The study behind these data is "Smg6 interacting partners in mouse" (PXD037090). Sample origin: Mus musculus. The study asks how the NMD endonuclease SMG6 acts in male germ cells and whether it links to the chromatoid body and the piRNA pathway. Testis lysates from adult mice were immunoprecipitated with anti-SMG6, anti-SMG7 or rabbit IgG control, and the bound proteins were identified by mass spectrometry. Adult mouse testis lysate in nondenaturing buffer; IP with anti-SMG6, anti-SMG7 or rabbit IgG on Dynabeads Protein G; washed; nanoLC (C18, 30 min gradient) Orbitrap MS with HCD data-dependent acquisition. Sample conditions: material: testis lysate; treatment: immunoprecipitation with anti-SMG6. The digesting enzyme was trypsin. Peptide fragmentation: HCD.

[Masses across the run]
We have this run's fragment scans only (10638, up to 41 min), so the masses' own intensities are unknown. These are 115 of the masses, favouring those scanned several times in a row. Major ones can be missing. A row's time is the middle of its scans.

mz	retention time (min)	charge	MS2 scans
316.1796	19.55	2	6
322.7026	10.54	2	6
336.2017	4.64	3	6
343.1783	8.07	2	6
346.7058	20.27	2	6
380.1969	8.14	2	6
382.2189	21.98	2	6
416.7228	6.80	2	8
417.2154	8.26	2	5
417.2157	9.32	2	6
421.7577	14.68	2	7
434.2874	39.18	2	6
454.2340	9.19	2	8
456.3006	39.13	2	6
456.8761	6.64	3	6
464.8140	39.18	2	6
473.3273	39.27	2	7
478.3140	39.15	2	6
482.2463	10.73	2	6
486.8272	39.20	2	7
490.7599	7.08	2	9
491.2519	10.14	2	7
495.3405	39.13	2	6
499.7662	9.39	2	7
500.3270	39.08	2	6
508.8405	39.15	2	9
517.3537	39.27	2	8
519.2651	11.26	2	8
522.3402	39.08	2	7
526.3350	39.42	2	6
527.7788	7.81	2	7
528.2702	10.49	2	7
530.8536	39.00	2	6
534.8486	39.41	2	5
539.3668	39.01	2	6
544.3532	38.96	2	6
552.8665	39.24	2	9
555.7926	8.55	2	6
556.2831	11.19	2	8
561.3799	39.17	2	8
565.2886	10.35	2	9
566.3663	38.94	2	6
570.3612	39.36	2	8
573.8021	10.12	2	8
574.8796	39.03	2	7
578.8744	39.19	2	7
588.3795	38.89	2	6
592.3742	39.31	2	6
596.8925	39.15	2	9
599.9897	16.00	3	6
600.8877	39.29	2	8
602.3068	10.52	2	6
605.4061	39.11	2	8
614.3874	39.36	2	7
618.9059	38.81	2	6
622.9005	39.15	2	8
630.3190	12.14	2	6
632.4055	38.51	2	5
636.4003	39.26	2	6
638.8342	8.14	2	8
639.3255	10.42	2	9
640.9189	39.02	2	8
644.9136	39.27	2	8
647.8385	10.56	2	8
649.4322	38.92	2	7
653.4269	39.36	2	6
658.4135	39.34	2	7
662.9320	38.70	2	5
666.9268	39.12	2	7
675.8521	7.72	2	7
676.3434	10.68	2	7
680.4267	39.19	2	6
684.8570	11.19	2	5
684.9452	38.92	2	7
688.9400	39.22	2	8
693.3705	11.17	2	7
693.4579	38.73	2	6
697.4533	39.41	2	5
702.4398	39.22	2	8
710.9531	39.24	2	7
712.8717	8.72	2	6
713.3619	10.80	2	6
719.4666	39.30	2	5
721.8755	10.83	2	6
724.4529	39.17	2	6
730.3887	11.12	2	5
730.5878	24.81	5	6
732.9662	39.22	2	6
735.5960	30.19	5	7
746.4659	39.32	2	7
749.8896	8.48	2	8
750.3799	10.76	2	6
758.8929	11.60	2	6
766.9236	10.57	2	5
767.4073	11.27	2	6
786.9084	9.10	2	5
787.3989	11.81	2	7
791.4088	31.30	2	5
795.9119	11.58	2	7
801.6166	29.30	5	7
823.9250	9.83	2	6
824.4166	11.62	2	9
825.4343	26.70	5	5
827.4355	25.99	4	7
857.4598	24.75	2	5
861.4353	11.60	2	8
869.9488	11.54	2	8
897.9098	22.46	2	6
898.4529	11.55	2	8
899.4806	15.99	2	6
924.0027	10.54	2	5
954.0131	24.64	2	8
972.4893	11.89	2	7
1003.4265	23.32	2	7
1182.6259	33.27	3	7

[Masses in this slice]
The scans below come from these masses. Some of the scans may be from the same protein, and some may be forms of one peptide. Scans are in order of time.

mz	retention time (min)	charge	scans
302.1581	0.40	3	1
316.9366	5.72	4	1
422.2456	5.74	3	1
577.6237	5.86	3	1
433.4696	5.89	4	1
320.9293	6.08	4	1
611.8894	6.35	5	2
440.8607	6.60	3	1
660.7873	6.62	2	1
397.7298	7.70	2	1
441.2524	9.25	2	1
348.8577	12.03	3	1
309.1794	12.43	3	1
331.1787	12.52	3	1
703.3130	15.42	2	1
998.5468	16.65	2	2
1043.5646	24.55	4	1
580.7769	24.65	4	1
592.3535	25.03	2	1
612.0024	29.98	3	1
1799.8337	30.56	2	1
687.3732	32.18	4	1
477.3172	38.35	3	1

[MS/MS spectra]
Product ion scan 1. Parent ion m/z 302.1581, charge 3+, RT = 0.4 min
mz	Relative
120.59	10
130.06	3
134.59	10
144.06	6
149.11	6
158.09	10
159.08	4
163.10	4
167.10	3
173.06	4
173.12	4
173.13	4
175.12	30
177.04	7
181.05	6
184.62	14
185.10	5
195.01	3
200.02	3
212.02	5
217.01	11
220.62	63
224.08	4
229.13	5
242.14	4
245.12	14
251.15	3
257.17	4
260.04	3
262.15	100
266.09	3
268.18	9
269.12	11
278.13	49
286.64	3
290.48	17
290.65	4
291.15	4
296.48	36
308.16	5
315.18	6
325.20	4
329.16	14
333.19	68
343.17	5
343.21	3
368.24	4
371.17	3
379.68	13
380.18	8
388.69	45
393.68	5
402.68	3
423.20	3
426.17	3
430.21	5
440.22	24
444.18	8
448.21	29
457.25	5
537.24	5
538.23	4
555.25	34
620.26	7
Matched peaks: {"175.12": "y1", "262.15": "y2", "333.19": "y3", "167.10": "y3 2+", "448.21": "y4", "620.26": "y6", "388.69": "y7 2+", "457.25": "b4", "229.13": "b4 2+", "286.64": "b5 2+", "158.09": "y1-NH3", "245.12": "y2-NH3", "315.18": "y3-H2O", "430.21": "y4-H2O", "379.68": "y7-H2O 2+", "380.18": "y7-NH3 2+", "268.18": "b2-NH3", "134.59": "b2-NH3 2+", "325.20": "b3-NH3", "163.10": "b3-NH3 2+", "440.22": "b4-NH3", "220.62": "b4-NH3 2+", "555.25": "b5-NH3", "278.13": "b5-NH3 2+", "296.48": "precursor-NH3 3+", "159.08": "internal AS", "173.06": "internal GD", "329.16": "internal RGD", "444.18": "internal RGDD"}
Shortlist: {"KRGDDASR": "very strong, 99%"}
Source protein: Spermatid nuclear transition protein 1 (Tnp1, P10856)

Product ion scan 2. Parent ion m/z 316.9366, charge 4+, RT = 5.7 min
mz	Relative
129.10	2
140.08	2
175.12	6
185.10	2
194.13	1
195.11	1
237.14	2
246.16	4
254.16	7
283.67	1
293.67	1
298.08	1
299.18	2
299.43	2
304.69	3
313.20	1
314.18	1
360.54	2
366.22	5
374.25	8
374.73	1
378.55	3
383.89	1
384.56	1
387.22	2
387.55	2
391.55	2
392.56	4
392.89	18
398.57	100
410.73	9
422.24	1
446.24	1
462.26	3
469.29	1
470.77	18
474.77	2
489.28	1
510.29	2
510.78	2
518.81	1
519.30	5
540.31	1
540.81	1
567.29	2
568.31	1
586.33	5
Matched peaks: {"175.12": "y1", "246.16": "y2", "374.25": "y3", "489.28": "y4", "586.33": "y5", "293.67": "y5 2+", "470.77": "y8 2+", "314.18": "y8 3+", "366.22": "y9 3+", "398.57": "y10 3+", "299.18": "y10 4+", "446.24": "b8 2+", "510.29": "b9 2+", "462.26": "y8-NH3 2+", "540.31": "y9-NH3 2+", "422.24": "precursor 3+", "254.16": "internal PR", "567.29": "internal PTRPD", "299.43": "y10 4+ M+1", "540.81": "y9-NH3 2+ M+1"}
Shortlist: {"APRPTRPDKAR": "very strong, 99%"}
Source protein: Large ribosomal subunit protein eL15 (Rpl15, Q9CZM2)

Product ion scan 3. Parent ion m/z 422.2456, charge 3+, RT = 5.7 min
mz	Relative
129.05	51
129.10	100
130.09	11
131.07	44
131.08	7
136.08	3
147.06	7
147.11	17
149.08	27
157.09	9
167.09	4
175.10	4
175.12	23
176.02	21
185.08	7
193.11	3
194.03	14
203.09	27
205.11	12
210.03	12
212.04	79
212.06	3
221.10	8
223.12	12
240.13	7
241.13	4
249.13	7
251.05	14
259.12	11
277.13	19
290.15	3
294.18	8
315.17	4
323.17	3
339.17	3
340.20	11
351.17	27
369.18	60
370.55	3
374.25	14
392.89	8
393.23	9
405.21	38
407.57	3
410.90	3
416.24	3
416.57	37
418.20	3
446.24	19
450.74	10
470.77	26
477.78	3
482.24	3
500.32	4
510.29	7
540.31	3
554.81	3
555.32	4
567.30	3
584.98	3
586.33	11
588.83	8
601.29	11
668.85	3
Same neutral mass as scan 2, at another charge and at about the same time. Recurring here: that scan's b8 2+, b9 2+, y1, y3, y5 and y8 2+.
Matched peaks: {"175.12": "y1", "374.25": "y3", "586.33": "y5", "470.77": "y8 2+", "340.20": "b6 2+", "446.24": "b8 2+", "510.29": "b9 2+", "588.83": "y10-NH3 2+", "416.57": "precursor-NH3 3+"}
Shortlist: {"APRPTRPDKAR": "strong, 95%"}
Source protein: Large ribosomal subunit protein eL15 (Rpl15, Q9CZM2)

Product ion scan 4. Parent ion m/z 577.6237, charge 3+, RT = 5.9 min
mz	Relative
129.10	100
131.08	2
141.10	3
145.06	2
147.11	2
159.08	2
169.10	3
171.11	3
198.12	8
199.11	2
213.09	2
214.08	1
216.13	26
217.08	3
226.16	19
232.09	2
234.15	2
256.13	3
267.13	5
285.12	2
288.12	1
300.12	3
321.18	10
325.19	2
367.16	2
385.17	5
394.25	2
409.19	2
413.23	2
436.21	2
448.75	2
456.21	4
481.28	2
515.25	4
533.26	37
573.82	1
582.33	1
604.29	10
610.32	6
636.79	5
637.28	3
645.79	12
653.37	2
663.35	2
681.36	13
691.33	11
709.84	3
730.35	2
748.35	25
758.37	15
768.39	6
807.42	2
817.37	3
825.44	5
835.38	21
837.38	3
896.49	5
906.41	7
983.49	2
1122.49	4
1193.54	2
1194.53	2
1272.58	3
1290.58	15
Matched peaks: {"147.11": "y1", "234.15": "y2", "321.18": "y3", "436.21": "y4", "533.26": "y5", "267.13": "y5 2+", "604.29": "y6", "691.33": "y7", "748.35": "y8", "835.38": "y9", "906.41": "y10", "1122.49": "y12", "1193.54": "y13", "1290.58": "y14", "645.79": "y14 2+", "709.84": "y15 2+", "758.37": "y16 2+", "216.13": "b2", "825.44": "b8", "413.23": "b8 2+", "896.49": "b9", "448.75": "b9 2+", "129.10": "y1-H2O", "515.25": "y5-H2O", "817.37": "y9-H2O", "409.19": "y9-H2O 2+", "1272.58": "y14-H2O", "636.79": "y14-H2O 2+", "637.28": "y14-NH3 2+", "198.12": "b2-H2O", "199.11": "b2-NH3", "131.08": "internal AS-CO", "141.10": "internal PA-CO", "145.06": "internal SG", "159.08": "internal AS", "169.10": "internal PA", "213.09": "internal PD", "214.08": "internal SGS-H2O", "217.08": "internal SE", "226.16": "internal KP", "232.09": "internal SGS", "256.13": "internal PAS", "288.12": "internal ASE", "300.12": "internal PDS", "385.17": "internal PASE", "394.25": "internal PKPA", "456.21": "internal PASEA", "481.28": "internal PKPAS", "610.32": "internal PKPASE"}
Shortlist: {"SKPKPASEASGSAPDSSK": "very strong, 99%"}
Source protein: Spermatogenesis-associated serine-rich protein 2 (Spats2, Q8K1N4)

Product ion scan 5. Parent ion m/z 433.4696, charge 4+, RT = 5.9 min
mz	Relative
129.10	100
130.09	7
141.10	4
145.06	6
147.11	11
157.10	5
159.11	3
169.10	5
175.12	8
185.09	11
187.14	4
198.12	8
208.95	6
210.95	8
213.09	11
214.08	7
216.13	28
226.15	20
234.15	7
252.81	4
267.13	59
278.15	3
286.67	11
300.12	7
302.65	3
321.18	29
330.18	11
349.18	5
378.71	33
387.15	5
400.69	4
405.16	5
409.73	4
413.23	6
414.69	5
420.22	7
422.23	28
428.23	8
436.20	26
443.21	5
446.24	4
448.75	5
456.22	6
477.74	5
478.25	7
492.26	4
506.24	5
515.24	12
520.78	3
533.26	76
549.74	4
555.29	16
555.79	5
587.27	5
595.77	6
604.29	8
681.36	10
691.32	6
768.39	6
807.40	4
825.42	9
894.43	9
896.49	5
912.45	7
The same neutral mass as scan 4, at another charge and at about the same time. Recurring here: scan 4's y1, y2, y3, y4, y5, y5 2+, y6 and y7.
Matched peaks: {"147.11": "y1", "234.15": "y2", "321.18": "y3", "436.20": "y4", "533.26": "y5", "267.13": "y5 2+", "604.29": "y6", "302.65": "y6 2+", "691.32": "y7", "216.13": "b2", "157.10": "b3 2+", "413.23": "b8 2+", "896.49": "b9", "448.75": "b9 2+", "492.26": "b10 2+", "520.78": "b11 2+", "129.10": "y1-H2O", "130.09": "y1-NH3", "587.27": "y6-NH3", "198.12": "b2-H2O", "141.10": "internal PA-CO", "145.06": "internal SG", "169.10": "internal PA", "185.09": "internal PD-CO", "213.09": "internal PD", "226.15": "internal KP", "300.12": "internal PDS", "387.15": "internal PDSS"}
Shortlist: {"SKPKPASEASGSAPDSSK": "very strong, 99%"}
Source protein: Spermatogenesis-associated serine-rich protein 2 (Spats2, Q8K1N4)

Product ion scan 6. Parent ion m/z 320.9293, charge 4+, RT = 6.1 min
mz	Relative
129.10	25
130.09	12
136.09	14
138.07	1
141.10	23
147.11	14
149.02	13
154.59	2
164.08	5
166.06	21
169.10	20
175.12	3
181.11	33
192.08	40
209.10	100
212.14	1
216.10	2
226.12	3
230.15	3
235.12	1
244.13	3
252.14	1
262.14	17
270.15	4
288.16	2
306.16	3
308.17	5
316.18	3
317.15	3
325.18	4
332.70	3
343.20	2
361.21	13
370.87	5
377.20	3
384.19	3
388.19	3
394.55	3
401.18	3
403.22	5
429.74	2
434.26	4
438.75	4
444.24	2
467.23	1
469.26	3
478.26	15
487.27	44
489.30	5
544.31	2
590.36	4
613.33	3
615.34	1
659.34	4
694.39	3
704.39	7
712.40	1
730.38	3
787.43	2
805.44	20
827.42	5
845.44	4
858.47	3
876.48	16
Matched peaks: {"147.11": "y1", "262.14": "y2", "361.21": "y3", "181.11": "y3 2+", "489.30": "y4", "590.36": "y5", "704.39": "y6", "805.44": "y7", "403.22": "y7 2+", "876.48": "y8", "438.75": "y8 2+", "487.27": "y9 2+", "325.18": "y9 3+", "370.87": "y10 3+", "394.55": "y11 3+", "308.17": "b3", "154.59": "b3 2+", "129.10": "y1-H2O", "130.09": "y1-NH3", "244.13": "y2-H2O", "343.20": "y3-H2O", "787.43": "y7-H2O", "858.47": "y8-H2O", "429.74": "y8-H2O 2+", "478.26": "y9-H2O 2+", "388.19": "b8-NH3 2+", "141.10": "internal PA-CO", "169.10": "internal PA", "209.10": "internal AH", "212.14": "internal TK-H2O", "216.10": "internal TN", "230.15": "internal TK", "235.12": "internal HP", "252.14": "internal PAT-H2O", "270.15": "internal PAT", "317.15": "internal TNT", "377.20": "internal AHPA", "384.19": "internal PATN", "444.24": "internal TKVD", "613.33": "internal PATNTK"}
Shortlist: {"VAHPATNTKVDK": "very strong, 99%"}

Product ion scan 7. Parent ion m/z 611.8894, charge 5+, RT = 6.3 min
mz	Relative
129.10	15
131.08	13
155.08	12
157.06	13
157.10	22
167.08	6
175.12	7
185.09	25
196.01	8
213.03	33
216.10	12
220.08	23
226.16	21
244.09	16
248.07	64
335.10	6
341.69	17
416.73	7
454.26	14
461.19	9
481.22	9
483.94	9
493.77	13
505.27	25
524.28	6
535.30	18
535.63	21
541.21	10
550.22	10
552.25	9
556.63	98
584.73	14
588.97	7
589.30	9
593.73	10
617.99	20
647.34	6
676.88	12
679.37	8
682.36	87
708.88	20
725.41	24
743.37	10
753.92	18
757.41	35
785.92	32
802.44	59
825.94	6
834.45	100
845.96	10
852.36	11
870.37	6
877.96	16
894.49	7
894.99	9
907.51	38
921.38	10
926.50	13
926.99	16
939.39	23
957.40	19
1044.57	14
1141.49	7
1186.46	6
Matched peaks: {"175.12": "y1", "682.36": "y6", "341.69": "y6 2+", "907.51": "y8", "454.26": "y8 2+", "1044.57": "y9", "708.88": "y12 2+", "757.41": "y13 2+", "505.27": "y13 3+", "785.92": "y14 2+", "524.28": "y14 3+", "834.45": "y15 2+", "556.63": "y15 3+", "877.96": "y16 2+", "617.99": "y17 3+", "248.07": "b2", "335.10": "b3", "676.88": "y12-CH4SO 2+", "725.41": "y13-CH4SO 2+", "753.92": "y14-CH4SO 2+", "802.44": "y15-CH4SO 2+", "825.94": "y15-NH3 2+", "845.96": "y16-CH4SO 2+", "550.22": "b12-H2O 2+", "1186.46": "b13-H2O", "593.73": "b13-H2O 2+", "220.08": "a2", "155.08": "internal PG", "157.10": "internal SP-CO", "167.08": "internal SP-H2O", "185.09": "internal SP", "216.10": "internal SQ", "226.16": "internal PK"}
Shortlist: {"SC(+57.02)SQAGHAGSSSSPSPGPPM(+15.99)KHPKPSVHSR": "strong, 90%"}
Source protein: Nuclear transition protein 2 (Tnp2, P11378)

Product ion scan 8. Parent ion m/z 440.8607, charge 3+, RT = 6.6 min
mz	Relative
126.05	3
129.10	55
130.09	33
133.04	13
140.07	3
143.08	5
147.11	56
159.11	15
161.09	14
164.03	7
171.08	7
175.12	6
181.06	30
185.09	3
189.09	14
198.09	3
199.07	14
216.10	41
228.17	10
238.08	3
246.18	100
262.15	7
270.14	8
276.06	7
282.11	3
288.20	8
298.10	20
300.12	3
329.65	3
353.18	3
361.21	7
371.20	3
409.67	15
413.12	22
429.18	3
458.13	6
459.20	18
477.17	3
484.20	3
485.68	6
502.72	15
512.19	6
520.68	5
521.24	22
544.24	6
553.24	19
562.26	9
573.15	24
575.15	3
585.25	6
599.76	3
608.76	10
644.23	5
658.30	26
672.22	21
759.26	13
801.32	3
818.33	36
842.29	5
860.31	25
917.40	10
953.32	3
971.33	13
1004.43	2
Matched peaks: {"147.11": "y1", "246.18": "y2", "361.21": "y3", "521.24": "y4", "658.30": "y5", "329.65": "y5 2+", "818.33": "y6", "409.67": "y6 2+", "917.40": "y7", "459.20": "y7 2+", "1004.43": "y8", "502.72": "y8 2+", "553.24": "y9 2+", "216.10": "b2", "129.10": "y1-H2O", "130.09": "y1-NH3", "228.17": "y2-H2O", "544.24": "y9-H2O 2+", "608.76": "y10-NH3 2+", "198.09": "b2-H2O", "199.07": "b2-NH3", "300.12": "b3-NH3", "161.09": "internal TS-CO", "171.08": "internal TS-H2O", "189.09": "internal TS", "276.06": "internal C(+57.02)D", "298.10": "internal C(+57.02)H", "413.12": "internal HC(+57.02)D", "458.13": "internal C(+57.02)HC(+57.02)", "484.20": "internal SVC(+57.02)H", "512.19": "internal HC(+57.02)DV", "573.15": "internal C(+57.02)HC(+57.02)D", "133.04": "Imm-C(cam)"}
Shortlist: {"SQTSVC(+57.02)HC(+57.02)DVK": "very strong, 99%"}
Source protein: E3 ubiquitin-protein ligase TRIM69 (Trim69, Q80X56)

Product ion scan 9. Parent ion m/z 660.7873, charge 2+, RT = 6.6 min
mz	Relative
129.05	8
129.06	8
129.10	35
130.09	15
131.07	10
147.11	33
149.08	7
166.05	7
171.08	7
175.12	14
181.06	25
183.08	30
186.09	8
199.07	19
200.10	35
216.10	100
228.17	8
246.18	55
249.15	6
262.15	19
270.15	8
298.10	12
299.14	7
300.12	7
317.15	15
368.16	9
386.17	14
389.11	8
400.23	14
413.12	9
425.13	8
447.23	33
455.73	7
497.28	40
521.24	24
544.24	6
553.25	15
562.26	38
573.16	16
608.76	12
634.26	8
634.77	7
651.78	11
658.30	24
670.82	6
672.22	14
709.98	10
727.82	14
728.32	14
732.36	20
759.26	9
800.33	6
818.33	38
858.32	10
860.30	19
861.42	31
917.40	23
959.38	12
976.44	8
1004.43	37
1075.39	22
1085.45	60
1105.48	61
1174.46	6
Same neutral mass as scan 8, in a different charge state and at about the same time. Shared peaks include scan 8's b2, y1, y2, y4, y5, y6, y7 and y8.
Matched peaks: {"147.11": "y1", "246.18": "y2", "521.24": "y4", "658.30": "y5", "818.33": "y6", "917.40": "y7", "1004.43": "y8", "1105.48": "y9", "216.10": "b2", "317.15": "b3", "800.33": "b7", "1075.39": "b9", "1174.46": "b10", "129.10": "y1-H2O", "130.09": "y1-NH3", "228.17": "y2-H2O", "608.76": "y10-NH3 2+", "199.07": "b2-NH3", "299.14": "b3-H2O", "300.12": "b3-NH3", "386.17": "b4-H2O", "651.78": "precursor-H2O 2+", "298.10": "internal C(+57.02)H", "413.12": "internal HC(+57.02)D", "573.16": "internal C(+57.02)HC(+57.02)D"}
Shortlist: {"SQTSVC(+57.02)HC(+57.02)DVK": "very strong, 99%"}
Source protein: E3 ubiquitin-protein ligase TRIM69 (Trim69, Q80X56)

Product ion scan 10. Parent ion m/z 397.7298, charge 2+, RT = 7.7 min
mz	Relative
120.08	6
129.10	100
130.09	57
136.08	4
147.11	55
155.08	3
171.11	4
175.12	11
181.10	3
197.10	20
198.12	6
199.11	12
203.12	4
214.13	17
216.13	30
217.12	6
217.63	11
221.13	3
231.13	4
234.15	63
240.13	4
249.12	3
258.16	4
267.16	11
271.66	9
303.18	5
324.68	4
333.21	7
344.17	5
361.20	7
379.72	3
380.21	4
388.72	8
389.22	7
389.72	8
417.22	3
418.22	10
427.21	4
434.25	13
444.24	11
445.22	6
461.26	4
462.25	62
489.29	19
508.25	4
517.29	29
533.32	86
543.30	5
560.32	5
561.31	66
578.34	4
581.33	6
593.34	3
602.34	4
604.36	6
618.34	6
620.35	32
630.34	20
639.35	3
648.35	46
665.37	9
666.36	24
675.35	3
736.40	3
Matched peaks: {"147.11": "y1", "234.15": "y2", "361.20": "b3", "462.25": "b4", "561.31": "b5", "648.35": "b6", "324.68": "b6 2+", "129.10": "y1-H2O", "130.09": "y1-NH3", "216.13": "y2-H2O", "217.12": "y2-NH3", "344.17": "b3-NH3", "444.24": "b4-H2O", "445.22": "b4-NH3", "543.30": "b5-H2O", "630.34": "b6-H2O", "434.25": "a4", "533.32": "a5", "620.35": "a6", "388.72": "precursor-H2O 2+", "214.13": "internal GR", "258.16": "internal RT", "120.08": "Imm-F"}
Shortlist: {"FGRTVSK": "moderate, 75%", "GFRSLSK": "very weak, 15%"}
The evidence is split between these peptides.
Source protein: Arginine and glutamate-rich protein 1 (Arglu1, Q3UL36), if the peptide is right

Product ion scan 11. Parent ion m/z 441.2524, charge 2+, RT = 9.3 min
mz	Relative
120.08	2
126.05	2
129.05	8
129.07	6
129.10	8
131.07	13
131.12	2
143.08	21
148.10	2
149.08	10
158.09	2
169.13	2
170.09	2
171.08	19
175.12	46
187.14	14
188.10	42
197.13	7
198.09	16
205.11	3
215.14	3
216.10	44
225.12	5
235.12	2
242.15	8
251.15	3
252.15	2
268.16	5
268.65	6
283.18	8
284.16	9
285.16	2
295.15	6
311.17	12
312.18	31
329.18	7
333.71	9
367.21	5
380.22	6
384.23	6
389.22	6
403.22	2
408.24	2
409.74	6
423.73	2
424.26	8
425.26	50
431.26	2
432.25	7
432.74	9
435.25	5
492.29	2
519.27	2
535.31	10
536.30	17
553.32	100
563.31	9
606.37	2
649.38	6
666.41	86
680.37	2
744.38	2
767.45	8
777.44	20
Matched peaks: {"175.12": "y1", "312.18": "y2", "425.26": "y3", "553.32": "y4", "666.41": "y5", "333.71": "y5 2+", "767.45": "y6", "384.23": "y6 2+", "216.10": "b2", "329.18": "b3", "158.09": "y1-NH3", "295.15": "y2-NH3", "408.24": "y3-NH3", "535.31": "y4-H2O", "536.30": "y4-NH3", "268.65": "y4-NH3 2+", "649.38": "y5-NH3", "198.09": "b2-H2O", "311.17": "b3-H2O", "188.10": "a2", "432.25": "precursor-H2O 2+", "432.74": "precursor-NH3 2+", "187.14": "internal TL-CO", "197.13": "internal TL-H2O", "215.14": "internal TL", "242.15": "internal LQ", "251.15": "internal LH", "492.29": "internal LQLH"}
Shortlist: {"NTLQLHR": "very strong, 99%"}
Source protein: Large ribosomal subunit protein eL15 (Rpl15, Q9CZM2)

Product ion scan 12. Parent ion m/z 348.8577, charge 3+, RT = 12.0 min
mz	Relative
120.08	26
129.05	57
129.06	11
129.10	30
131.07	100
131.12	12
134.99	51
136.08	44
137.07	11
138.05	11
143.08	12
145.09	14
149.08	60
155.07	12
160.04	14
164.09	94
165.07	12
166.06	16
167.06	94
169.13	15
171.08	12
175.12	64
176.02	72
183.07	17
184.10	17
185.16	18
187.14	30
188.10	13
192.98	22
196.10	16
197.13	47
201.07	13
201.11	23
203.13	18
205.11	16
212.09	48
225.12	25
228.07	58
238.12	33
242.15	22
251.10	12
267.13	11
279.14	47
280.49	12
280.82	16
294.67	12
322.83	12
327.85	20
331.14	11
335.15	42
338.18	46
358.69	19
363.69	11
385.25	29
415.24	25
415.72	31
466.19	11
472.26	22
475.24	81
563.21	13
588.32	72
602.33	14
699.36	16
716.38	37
Against scan 11, this peptide measures about 163.06 Da heavier. Shifted by that mass, divided by the ion's charge: that scan's y1 to 338.18 (y2 here), y2 to 475.24 (y3 here), y3 to 588.32 (y4 here), y4 to 716.38 (y5 here), y5 2+ to 415.24 (y6 2+ here).
Matched peaks: {"338.18": "y2", "475.24": "y3", "238.12": "y3 2+", "588.32": "y4", "294.67": "y4 2+", "716.38": "y5", "358.69": "y5 2+", "415.24": "y6 2+", "699.36": "y5-NH3", "188.10": "a2", "136.08": "Imm-Y"}
Shortlist: {"NTLQLHRY": "very strong, 99%"}
Source protein: Large ribosomal subunit protein eL15 (Rpl15, Q9CZM2)

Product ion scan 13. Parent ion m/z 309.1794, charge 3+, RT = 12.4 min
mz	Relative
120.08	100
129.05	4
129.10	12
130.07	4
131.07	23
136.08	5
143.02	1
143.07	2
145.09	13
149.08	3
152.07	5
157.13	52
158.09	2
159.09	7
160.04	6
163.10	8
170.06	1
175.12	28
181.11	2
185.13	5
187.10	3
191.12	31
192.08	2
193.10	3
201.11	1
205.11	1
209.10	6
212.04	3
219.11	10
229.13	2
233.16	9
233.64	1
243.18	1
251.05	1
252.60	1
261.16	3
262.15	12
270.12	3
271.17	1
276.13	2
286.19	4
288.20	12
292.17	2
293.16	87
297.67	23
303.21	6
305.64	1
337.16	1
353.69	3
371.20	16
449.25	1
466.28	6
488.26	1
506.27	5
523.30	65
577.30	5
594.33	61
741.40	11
Matched peaks: {"175.12": "y1", "303.21": "y2", "466.28": "y3", "233.64": "y3 2+", "523.30": "y4", "262.15": "y4 2+", "594.33": "y5", "297.67": "y5 2+", "741.40": "y6", "371.20": "y6 2+", "185.13": "b2", "158.09": "y1-NH3", "286.19": "y2-NH3", "449.25": "y3-NH3", "506.27": "y4-NH3", "577.30": "y5-NH3", "157.13": "a2", "191.12": "internal FA-CO", "219.11": "internal FA", "233.16": "internal IF-CO", "261.16": "internal IF", "276.13": "internal FAG", "292.17": "internal YK", "120.08": "Imm-F", "136.08": "Imm-Y"}
Shortlist: {"AIFAGYKR": "very strong, 99%"}
Source protein: Large ribosomal subunit protein eL33 (Rpl35a, O55142)

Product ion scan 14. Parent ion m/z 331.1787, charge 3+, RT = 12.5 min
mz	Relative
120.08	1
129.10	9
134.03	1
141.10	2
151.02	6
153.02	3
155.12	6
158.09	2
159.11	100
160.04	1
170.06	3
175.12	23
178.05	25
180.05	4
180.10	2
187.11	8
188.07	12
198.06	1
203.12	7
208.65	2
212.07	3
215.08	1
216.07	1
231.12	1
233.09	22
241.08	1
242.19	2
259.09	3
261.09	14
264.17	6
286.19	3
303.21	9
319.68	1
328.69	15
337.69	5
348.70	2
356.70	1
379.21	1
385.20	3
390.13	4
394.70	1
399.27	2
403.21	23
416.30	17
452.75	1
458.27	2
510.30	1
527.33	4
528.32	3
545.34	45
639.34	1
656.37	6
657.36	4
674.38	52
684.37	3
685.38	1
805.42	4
Matched peaks: {"175.12": "y1", "303.21": "y2", "416.30": "y3", "208.65": "y3 2+", "545.34": "y4", "674.38": "y5", "337.69": "y5 2+", "805.42": "y6", "403.21": "y6 2+", "452.75": "y7 2+", "187.11": "b2", "158.09": "y1-NH3", "286.19": "y2-NH3", "399.27": "y3-NH3", "527.33": "y4-H2O", "264.17": "y4-H2O 2+", "656.37": "y5-H2O", "328.69": "y5-H2O 2+", "394.70": "y6-NH3 2+", "159.11": "a2", "203.12": "internal VM-CO", "231.12": "internal VM", "233.09": "internal ME-CO", "241.08": "internal EE-H2O", "242.19": "internal LK", "259.09": "internal EE", "261.09": "internal ME", "390.13": "internal MEE"}
Shortlist: {"SVMEELKR": "very strong, 99%"}
Source protein: Protein mago nashi homolog 2 (Magohb, Q9CQL1) (or a close relative)

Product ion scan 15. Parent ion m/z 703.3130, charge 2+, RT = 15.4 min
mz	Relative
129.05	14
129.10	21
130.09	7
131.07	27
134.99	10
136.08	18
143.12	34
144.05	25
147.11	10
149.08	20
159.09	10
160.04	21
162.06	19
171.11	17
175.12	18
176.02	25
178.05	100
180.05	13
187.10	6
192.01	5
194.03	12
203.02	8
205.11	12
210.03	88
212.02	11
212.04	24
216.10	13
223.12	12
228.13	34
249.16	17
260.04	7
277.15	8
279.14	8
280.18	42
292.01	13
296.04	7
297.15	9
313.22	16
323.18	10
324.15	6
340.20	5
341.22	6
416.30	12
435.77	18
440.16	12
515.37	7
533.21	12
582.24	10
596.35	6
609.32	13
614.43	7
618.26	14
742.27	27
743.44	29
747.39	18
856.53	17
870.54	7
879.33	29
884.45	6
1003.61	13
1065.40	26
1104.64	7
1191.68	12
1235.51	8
Matched peaks: {"147.11": "y1", "582.24": "y5", "742.27": "y6", "879.33": "y7", "440.16": "y7 2+", "1065.40": "y8", "533.21": "y8 2+", "1235.51": "y10", "618.26": "y10 2+", "171.11": "b2", "228.13": "b3", "341.22": "b4", "129.10": "y1-H2O", "130.09": "y1-NH3", "143.12": "a2", "313.22": "a4", "159.09": "Imm-W"}
Shortlist: {"AVGIWHC(+57.02)GSC(+57.02)MK": "very strong, 99%"}
Source protein: Large ribosomal subunit protein eL43 (Rpl37a, P61514)
Looks chimeric with: TNSTFNQVVLKR, charge 2, m/z 703.89; its peaks: y1 175.12, b2 216.10, y3 416.30, y4 515.37, y5 614.43, y7 856.53, y8 1003.61, y10 1191.68

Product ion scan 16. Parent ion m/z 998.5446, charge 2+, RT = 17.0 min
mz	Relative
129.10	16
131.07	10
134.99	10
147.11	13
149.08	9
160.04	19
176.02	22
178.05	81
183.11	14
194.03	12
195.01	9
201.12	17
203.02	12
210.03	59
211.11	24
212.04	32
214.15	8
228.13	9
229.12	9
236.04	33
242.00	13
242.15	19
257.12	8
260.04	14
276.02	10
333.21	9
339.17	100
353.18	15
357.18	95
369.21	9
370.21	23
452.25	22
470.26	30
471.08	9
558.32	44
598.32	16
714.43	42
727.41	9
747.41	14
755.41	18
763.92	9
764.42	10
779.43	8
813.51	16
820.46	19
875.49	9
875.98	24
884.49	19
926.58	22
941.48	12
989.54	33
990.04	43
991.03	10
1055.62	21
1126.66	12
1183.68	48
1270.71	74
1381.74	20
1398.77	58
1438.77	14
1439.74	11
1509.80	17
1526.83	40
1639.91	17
Matched peaks: {"147.11": "y1", "333.21": "y3", "558.32": "y6", "714.43": "y7", "926.58": "y9", "1055.62": "y10", "1126.66": "y11", "1183.68": "y12", "1270.71": "y13", "1398.77": "y14", "1526.83": "y15", "763.92": "y15 2+", "1639.91": "y16", "820.46": "y16 2+", "884.49": "y17 2+", "229.12": "b2", "357.18": "b3", "470.26": "b4", "598.32": "b5", "941.48": "b9", "1438.77": "b13", "129.10": "y1-H2O", "1381.74": "y14-NH3", "1509.80": "y15-NH3", "755.41": "y15-NH3 2+", "875.49": "y17-H2O 2+", "875.98": "y17-NH3 2+", "211.11": "b2-H2O", "339.17": "b3-H2O", "452.25": "b4-H2O", "201.12": "a2", "989.54": "precursor-H2O 2+", "990.04": "precursor-NH3 2+", "214.15": "internal QL-CO", "228.13": "internal VQ", "242.15": "internal QL", "257.12": "internal QQ", "370.21": "internal QLQ", "764.42": "y15 2+ M+1"}
Shortlist: {"EVQLQQSGAELVRPGASVK": "very strong, 99%"}
Source protein: Igh protein (Igh, Q505N9)

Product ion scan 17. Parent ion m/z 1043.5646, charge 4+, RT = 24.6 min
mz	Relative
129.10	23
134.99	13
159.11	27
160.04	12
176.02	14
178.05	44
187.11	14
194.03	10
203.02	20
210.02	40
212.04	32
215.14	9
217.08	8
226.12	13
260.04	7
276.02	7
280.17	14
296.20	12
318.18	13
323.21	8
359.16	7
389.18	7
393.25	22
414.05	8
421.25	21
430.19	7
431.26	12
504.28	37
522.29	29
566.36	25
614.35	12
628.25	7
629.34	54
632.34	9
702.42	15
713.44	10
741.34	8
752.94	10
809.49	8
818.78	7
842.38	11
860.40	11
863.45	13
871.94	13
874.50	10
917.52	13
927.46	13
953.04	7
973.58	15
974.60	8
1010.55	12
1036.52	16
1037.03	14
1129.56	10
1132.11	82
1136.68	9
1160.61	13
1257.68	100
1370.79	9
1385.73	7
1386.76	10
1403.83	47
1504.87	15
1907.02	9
Matched peaks: {"917.52": "y18 2+", "953.04": "y19 2+", "215.14": "b2", "129.10": "y1-H2O", "187.11": "y2-NH3", "973.58": "y10-NH3"}
Shortlist: {"TLTVLHPLRAADGSIM(+15.99)NETDLAGPVVFC(+57.02)LAFGATLLLAGK at M+2": "very weak, 35%"}
Source protein: Protein YIPF5 (Yipf5, Q9EQQ2), if the peptide is right

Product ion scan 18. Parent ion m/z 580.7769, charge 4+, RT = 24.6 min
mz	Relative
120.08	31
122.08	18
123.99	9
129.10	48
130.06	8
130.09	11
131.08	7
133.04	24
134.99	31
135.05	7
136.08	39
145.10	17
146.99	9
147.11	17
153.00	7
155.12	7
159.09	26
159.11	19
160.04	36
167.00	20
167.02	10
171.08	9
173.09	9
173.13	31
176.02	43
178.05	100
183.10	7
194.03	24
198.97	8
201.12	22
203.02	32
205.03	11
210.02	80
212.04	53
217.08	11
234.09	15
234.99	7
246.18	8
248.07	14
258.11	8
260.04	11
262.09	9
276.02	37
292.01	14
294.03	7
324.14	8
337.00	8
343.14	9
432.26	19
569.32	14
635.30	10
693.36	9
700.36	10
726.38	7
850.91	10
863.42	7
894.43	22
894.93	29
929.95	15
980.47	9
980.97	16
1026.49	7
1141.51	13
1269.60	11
Matched peaks: {"147.11": "y1", "246.18": "y2", "432.26": "y3", "569.32": "y4", "700.36": "y5", "863.42": "y6", "1026.49": "y7", "1141.51": "y8", "1269.60": "y9", "635.30": "y9 2+", "850.91": "y13 2+", "894.43": "y14 2+", "929.95": "y15 2+", "980.47": "y16 2+", "201.12": "b2", "129.10": "y1-H2O", "130.09": "y1-NH3", "343.14": "b3-H2O", "173.13": "a2", "120.08": "Imm-F", "133.04": "Imm-C(cam)", "136.08": "Imm-Y", "159.09": "Imm-W", "894.93": "y14 2+ M+1", "980.97": "y16 2+ M+1"}
Shortlist: {"LSC(+57.02)TASGFNIKDYYMHWVK": "very strong, 99%"}
Source protein: a variant or close relative of Igh protein (Igh, Q505N9)

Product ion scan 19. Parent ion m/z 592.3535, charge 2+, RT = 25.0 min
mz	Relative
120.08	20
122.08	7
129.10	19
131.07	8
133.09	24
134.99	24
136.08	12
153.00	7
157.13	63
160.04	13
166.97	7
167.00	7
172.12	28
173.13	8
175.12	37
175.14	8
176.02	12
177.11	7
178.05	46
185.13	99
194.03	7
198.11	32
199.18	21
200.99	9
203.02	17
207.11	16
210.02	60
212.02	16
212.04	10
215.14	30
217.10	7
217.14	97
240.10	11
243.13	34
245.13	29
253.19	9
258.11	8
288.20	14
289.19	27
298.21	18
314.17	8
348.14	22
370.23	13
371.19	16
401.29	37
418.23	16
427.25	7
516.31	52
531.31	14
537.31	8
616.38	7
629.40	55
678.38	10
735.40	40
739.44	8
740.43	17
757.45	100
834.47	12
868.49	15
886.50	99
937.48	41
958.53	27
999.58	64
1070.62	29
Matched peaks: {"175.12": "y1", "288.20": "y2", "401.29": "y3", "516.31": "y4", "629.40": "y5", "757.45": "y6", "886.50": "y7", "999.58": "y8", "1070.62": "y9", "185.13": "b2", "298.21": "b3", "427.25": "b4", "739.44": "y6-H2O", "740.43": "y6-NH3", "370.23": "y6-H2O 2+", "868.49": "y7-H2O", "157.13": "a2", "215.14": "internal LE-CO", "240.10": "internal EQ-H2O", "243.13": "internal LE", "258.11": "internal EQ", "371.19": "internal LEQ"}
Shortlist: {"LALEQIDLIR": "very strong, 99%"}
Source protein: Dipeptidase 3 (Dpep3, Q9DA79)

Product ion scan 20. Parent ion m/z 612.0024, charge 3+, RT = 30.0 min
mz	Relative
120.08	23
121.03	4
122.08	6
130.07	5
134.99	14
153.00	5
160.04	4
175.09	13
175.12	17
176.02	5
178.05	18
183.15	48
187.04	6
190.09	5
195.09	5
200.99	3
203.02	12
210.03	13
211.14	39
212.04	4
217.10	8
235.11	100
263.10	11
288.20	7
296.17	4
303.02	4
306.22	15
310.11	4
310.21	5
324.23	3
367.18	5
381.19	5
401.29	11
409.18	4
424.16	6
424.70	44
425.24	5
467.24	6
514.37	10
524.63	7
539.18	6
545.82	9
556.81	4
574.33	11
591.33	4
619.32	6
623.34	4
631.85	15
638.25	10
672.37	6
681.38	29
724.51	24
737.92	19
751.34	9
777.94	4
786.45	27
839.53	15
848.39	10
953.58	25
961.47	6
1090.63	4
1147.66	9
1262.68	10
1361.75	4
Matched peaks: {"175.12": "y1", "288.20": "y2", "401.29": "y3", "514.37": "y4", "306.22": "y5 2+", "724.51": "y6", "839.53": "y7", "953.58": "y8", "1090.63": "y9", "545.82": "y9 2+", "1147.66": "y10", "574.33": "y10 2+", "1262.68": "y11", "631.85": "y11 2+", "1361.75": "y12", "681.38": "y12 2+", "737.92": "y13 2+", "786.45": "y14 2+", "524.63": "y14 3+", "263.10": "b2", "623.34": "y11-NH3 2+", "672.37": "y12-H2O 2+", "777.94": "y14-NH3 2+", "235.11": "a2", "183.15": "internal PL-CO", "195.09": "internal GH", "211.14": "internal PL", "310.11": "internal DGH", "310.21": "internal PLV", "324.23": "internal LPL", "409.18": "internal VDGH", "424.16": "internal DGHN", "619.32": "internal PLVDGH", "120.08": "Imm-F"}
Shortlist: {"DFPLVDGHNDLPLLLR": "very strong, 99%"}
Source protein: Dipeptidase 3 (Dpep3, Q9DA79)

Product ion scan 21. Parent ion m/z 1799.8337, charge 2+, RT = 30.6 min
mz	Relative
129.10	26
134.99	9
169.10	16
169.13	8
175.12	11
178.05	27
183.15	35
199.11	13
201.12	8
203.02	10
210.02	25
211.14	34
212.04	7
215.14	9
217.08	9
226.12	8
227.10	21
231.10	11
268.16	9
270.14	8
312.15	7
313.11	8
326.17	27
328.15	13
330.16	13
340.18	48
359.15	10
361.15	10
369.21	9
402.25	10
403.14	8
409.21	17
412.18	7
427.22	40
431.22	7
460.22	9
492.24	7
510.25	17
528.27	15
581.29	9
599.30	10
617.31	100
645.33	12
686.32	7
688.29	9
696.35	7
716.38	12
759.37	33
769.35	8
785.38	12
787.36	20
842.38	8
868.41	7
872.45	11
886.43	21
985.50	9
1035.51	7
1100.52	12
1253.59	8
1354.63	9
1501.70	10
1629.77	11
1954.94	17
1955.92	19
Matched peaks: {"175.12": "y1", "402.25": "y3", "645.33": "y5", "759.37": "y6", "872.45": "y7", "1035.51": "y8", "1253.59": "y9", "1354.63": "y10", "1501.70": "y11", "1629.77": "y12", "1954.94": "y15", "199.11": "b2", "328.15": "b3", "427.22": "b4", "528.27": "b5", "688.29": "b6", "787.36": "b7", "886.43": "b8", "985.50": "b9", "1100.52": "b10", "409.21": "b4-H2O", "510.25": "b5-H2O", "769.35": "b7-H2O", "868.41": "b8-H2O", "312.15": "internal EVT-H2O", "326.17": "internal PEV", "330.16": "internal EVT", "361.15": "internal VTC(+57.02)", "460.22": "internal VTC(+57.02)V", "686.32": "internal PEVTC(+57.02)V"}
Shortlist: {"TPEVTC(+57.02)VVVDVSQDDPEVQFTW(+31.99)YINNEQVR": "strong, 90%"}

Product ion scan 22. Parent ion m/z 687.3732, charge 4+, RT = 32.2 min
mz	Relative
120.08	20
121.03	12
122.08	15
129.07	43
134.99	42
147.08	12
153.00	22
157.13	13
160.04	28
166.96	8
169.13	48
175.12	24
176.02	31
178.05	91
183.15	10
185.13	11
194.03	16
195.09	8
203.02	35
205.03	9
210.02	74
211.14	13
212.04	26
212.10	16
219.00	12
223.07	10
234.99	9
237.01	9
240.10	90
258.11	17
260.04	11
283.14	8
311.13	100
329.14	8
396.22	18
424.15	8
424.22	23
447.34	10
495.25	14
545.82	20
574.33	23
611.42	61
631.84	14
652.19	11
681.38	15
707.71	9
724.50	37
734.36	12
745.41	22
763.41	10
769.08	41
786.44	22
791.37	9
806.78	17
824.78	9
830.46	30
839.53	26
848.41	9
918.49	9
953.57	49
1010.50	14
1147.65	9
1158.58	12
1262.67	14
Against scan 20, the neutral mass is about 912.48 Da heavier. Shared peaks include scan 20's y8, y9 2+, y10, y10 2+, y11, y11 2+, y12 2+ and y14 2+.
Matched peaks: {"175.12": "y1", "611.42": "y5", "724.50": "y6", "839.53": "y7", "953.57": "y8", "545.82": "y9 2+", "1147.65": "y10", "574.33": "y10 2+", "1262.67": "y11", "631.84": "y11 2+", "681.38": "y12 2+", "786.44": "y14 2+", "707.71": "y18 3+", "745.41": "y19 3+", "769.08": "y20 3+", "806.78": "y21 3+", "830.46": "y22 3+", "258.11": "b2", "329.14": "b3", "240.10": "b2-H2O", "311.13": "b3-H2O", "424.22": "b4-H2O", "495.25": "b5-H2O", "1010.50": "b9-H2O", "157.13": "internal AL-CO", "183.15": "internal PL-CO", "185.13": "internal AL", "195.09": "internal GH", "211.14": "internal PL", "424.15": "internal DGHN", "120.08": "Imm-F"}
Shortlist: {"EQALALMRDFPLVDGHNDLPLLLR": "very strong, 99%"}
Source protein: Dipeptidase 3 (Dpep3, Q9DA79)

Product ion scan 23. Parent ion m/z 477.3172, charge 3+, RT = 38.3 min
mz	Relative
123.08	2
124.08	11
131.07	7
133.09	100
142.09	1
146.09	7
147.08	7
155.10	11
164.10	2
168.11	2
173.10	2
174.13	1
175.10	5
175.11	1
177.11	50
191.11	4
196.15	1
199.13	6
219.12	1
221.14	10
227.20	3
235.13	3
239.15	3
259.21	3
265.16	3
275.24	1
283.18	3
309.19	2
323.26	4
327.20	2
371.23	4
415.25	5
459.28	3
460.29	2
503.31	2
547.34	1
Matched peaks: no assignments
Shortlist: none found

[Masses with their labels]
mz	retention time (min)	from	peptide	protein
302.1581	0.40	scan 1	KRGDDASR	Tnp1
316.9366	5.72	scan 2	APRPTRPDKAR	Rpl15
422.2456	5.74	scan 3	APRPTRPDKAR	Rpl15
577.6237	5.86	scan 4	SKPKPASEASGSAPDSSK	Spats2
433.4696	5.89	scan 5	SKPKPASEASGSAPDSSK	Spats2
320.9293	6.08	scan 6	VAHPATNTKVDK	-
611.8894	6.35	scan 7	SC(+57.02)SQAGHAGSSSSPSPGPPM(+15.99)KHPKPSVHSR	Tnp2
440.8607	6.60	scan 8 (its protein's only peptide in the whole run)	SQTSVC(+57.02)HC(+57.02)DVK	Trim69 (rests on one peptide)
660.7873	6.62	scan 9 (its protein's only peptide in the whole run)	SQTSVC(+57.02)HC(+57.02)DVK	Trim69 (rests on one peptide)
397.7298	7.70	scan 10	FGRTVSK (uncertain)	Arglu1, if the peptide is right
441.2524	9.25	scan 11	NTLQLHR	Rpl15
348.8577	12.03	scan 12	NTLQLHRY	Rpl15
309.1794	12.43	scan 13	AIFAGYKR	Rpl35a
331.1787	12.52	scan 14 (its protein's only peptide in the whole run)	SVMEELKR	Magohb (or a close relative) (rests on one peptide)
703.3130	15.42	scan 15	AVGIWHC(+57.02)GSC(+57.02)MK	Rpl37a
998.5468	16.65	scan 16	EVQLQQSGAELVRPGASVK	Igh
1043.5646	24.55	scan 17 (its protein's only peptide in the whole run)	TLTVLHPLRAADGSIM(+15.99)NETDLAGPVVFC(+57.02)LAFGATLLLAGK at M+2 (only a guess)	Yipf5, if the peptide is right (rests on one peptide)
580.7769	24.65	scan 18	LSC(+57.02)TASGFNIKDYYMHWVK	a variant or close relative of Igh
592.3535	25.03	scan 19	LALEQIDLIR	Dpep3
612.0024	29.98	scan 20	DFPLVDGHNDLPLLLR	Dpep3
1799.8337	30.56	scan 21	TPEVTC(+57.02)VVVDVSQDDPEVQFTW(+31.99)YINNEQVR	-
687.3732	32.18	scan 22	EQALALMRDFPLVDGHNDLPLLLR	Dpep3
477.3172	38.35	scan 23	unassigned	-

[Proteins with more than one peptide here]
- Scans 2, 3, 11 and 12: 3 peptides of Large ribosomal subunit protein eL15 (Rpl15, Q9CZM2). These scans cover residues 39-49 and 196-203 of its 204 residues.
- Scans 16 and 18: 2 peptides of Igh protein (Igh, Q505N9) or of its close relatives.
- Scans 19, 20 and 22: 3 peptides of Dipeptidase 3 (Dpep3, Q9DA79). These scans cover residues 79-102 and 153-162 of its 493 residues.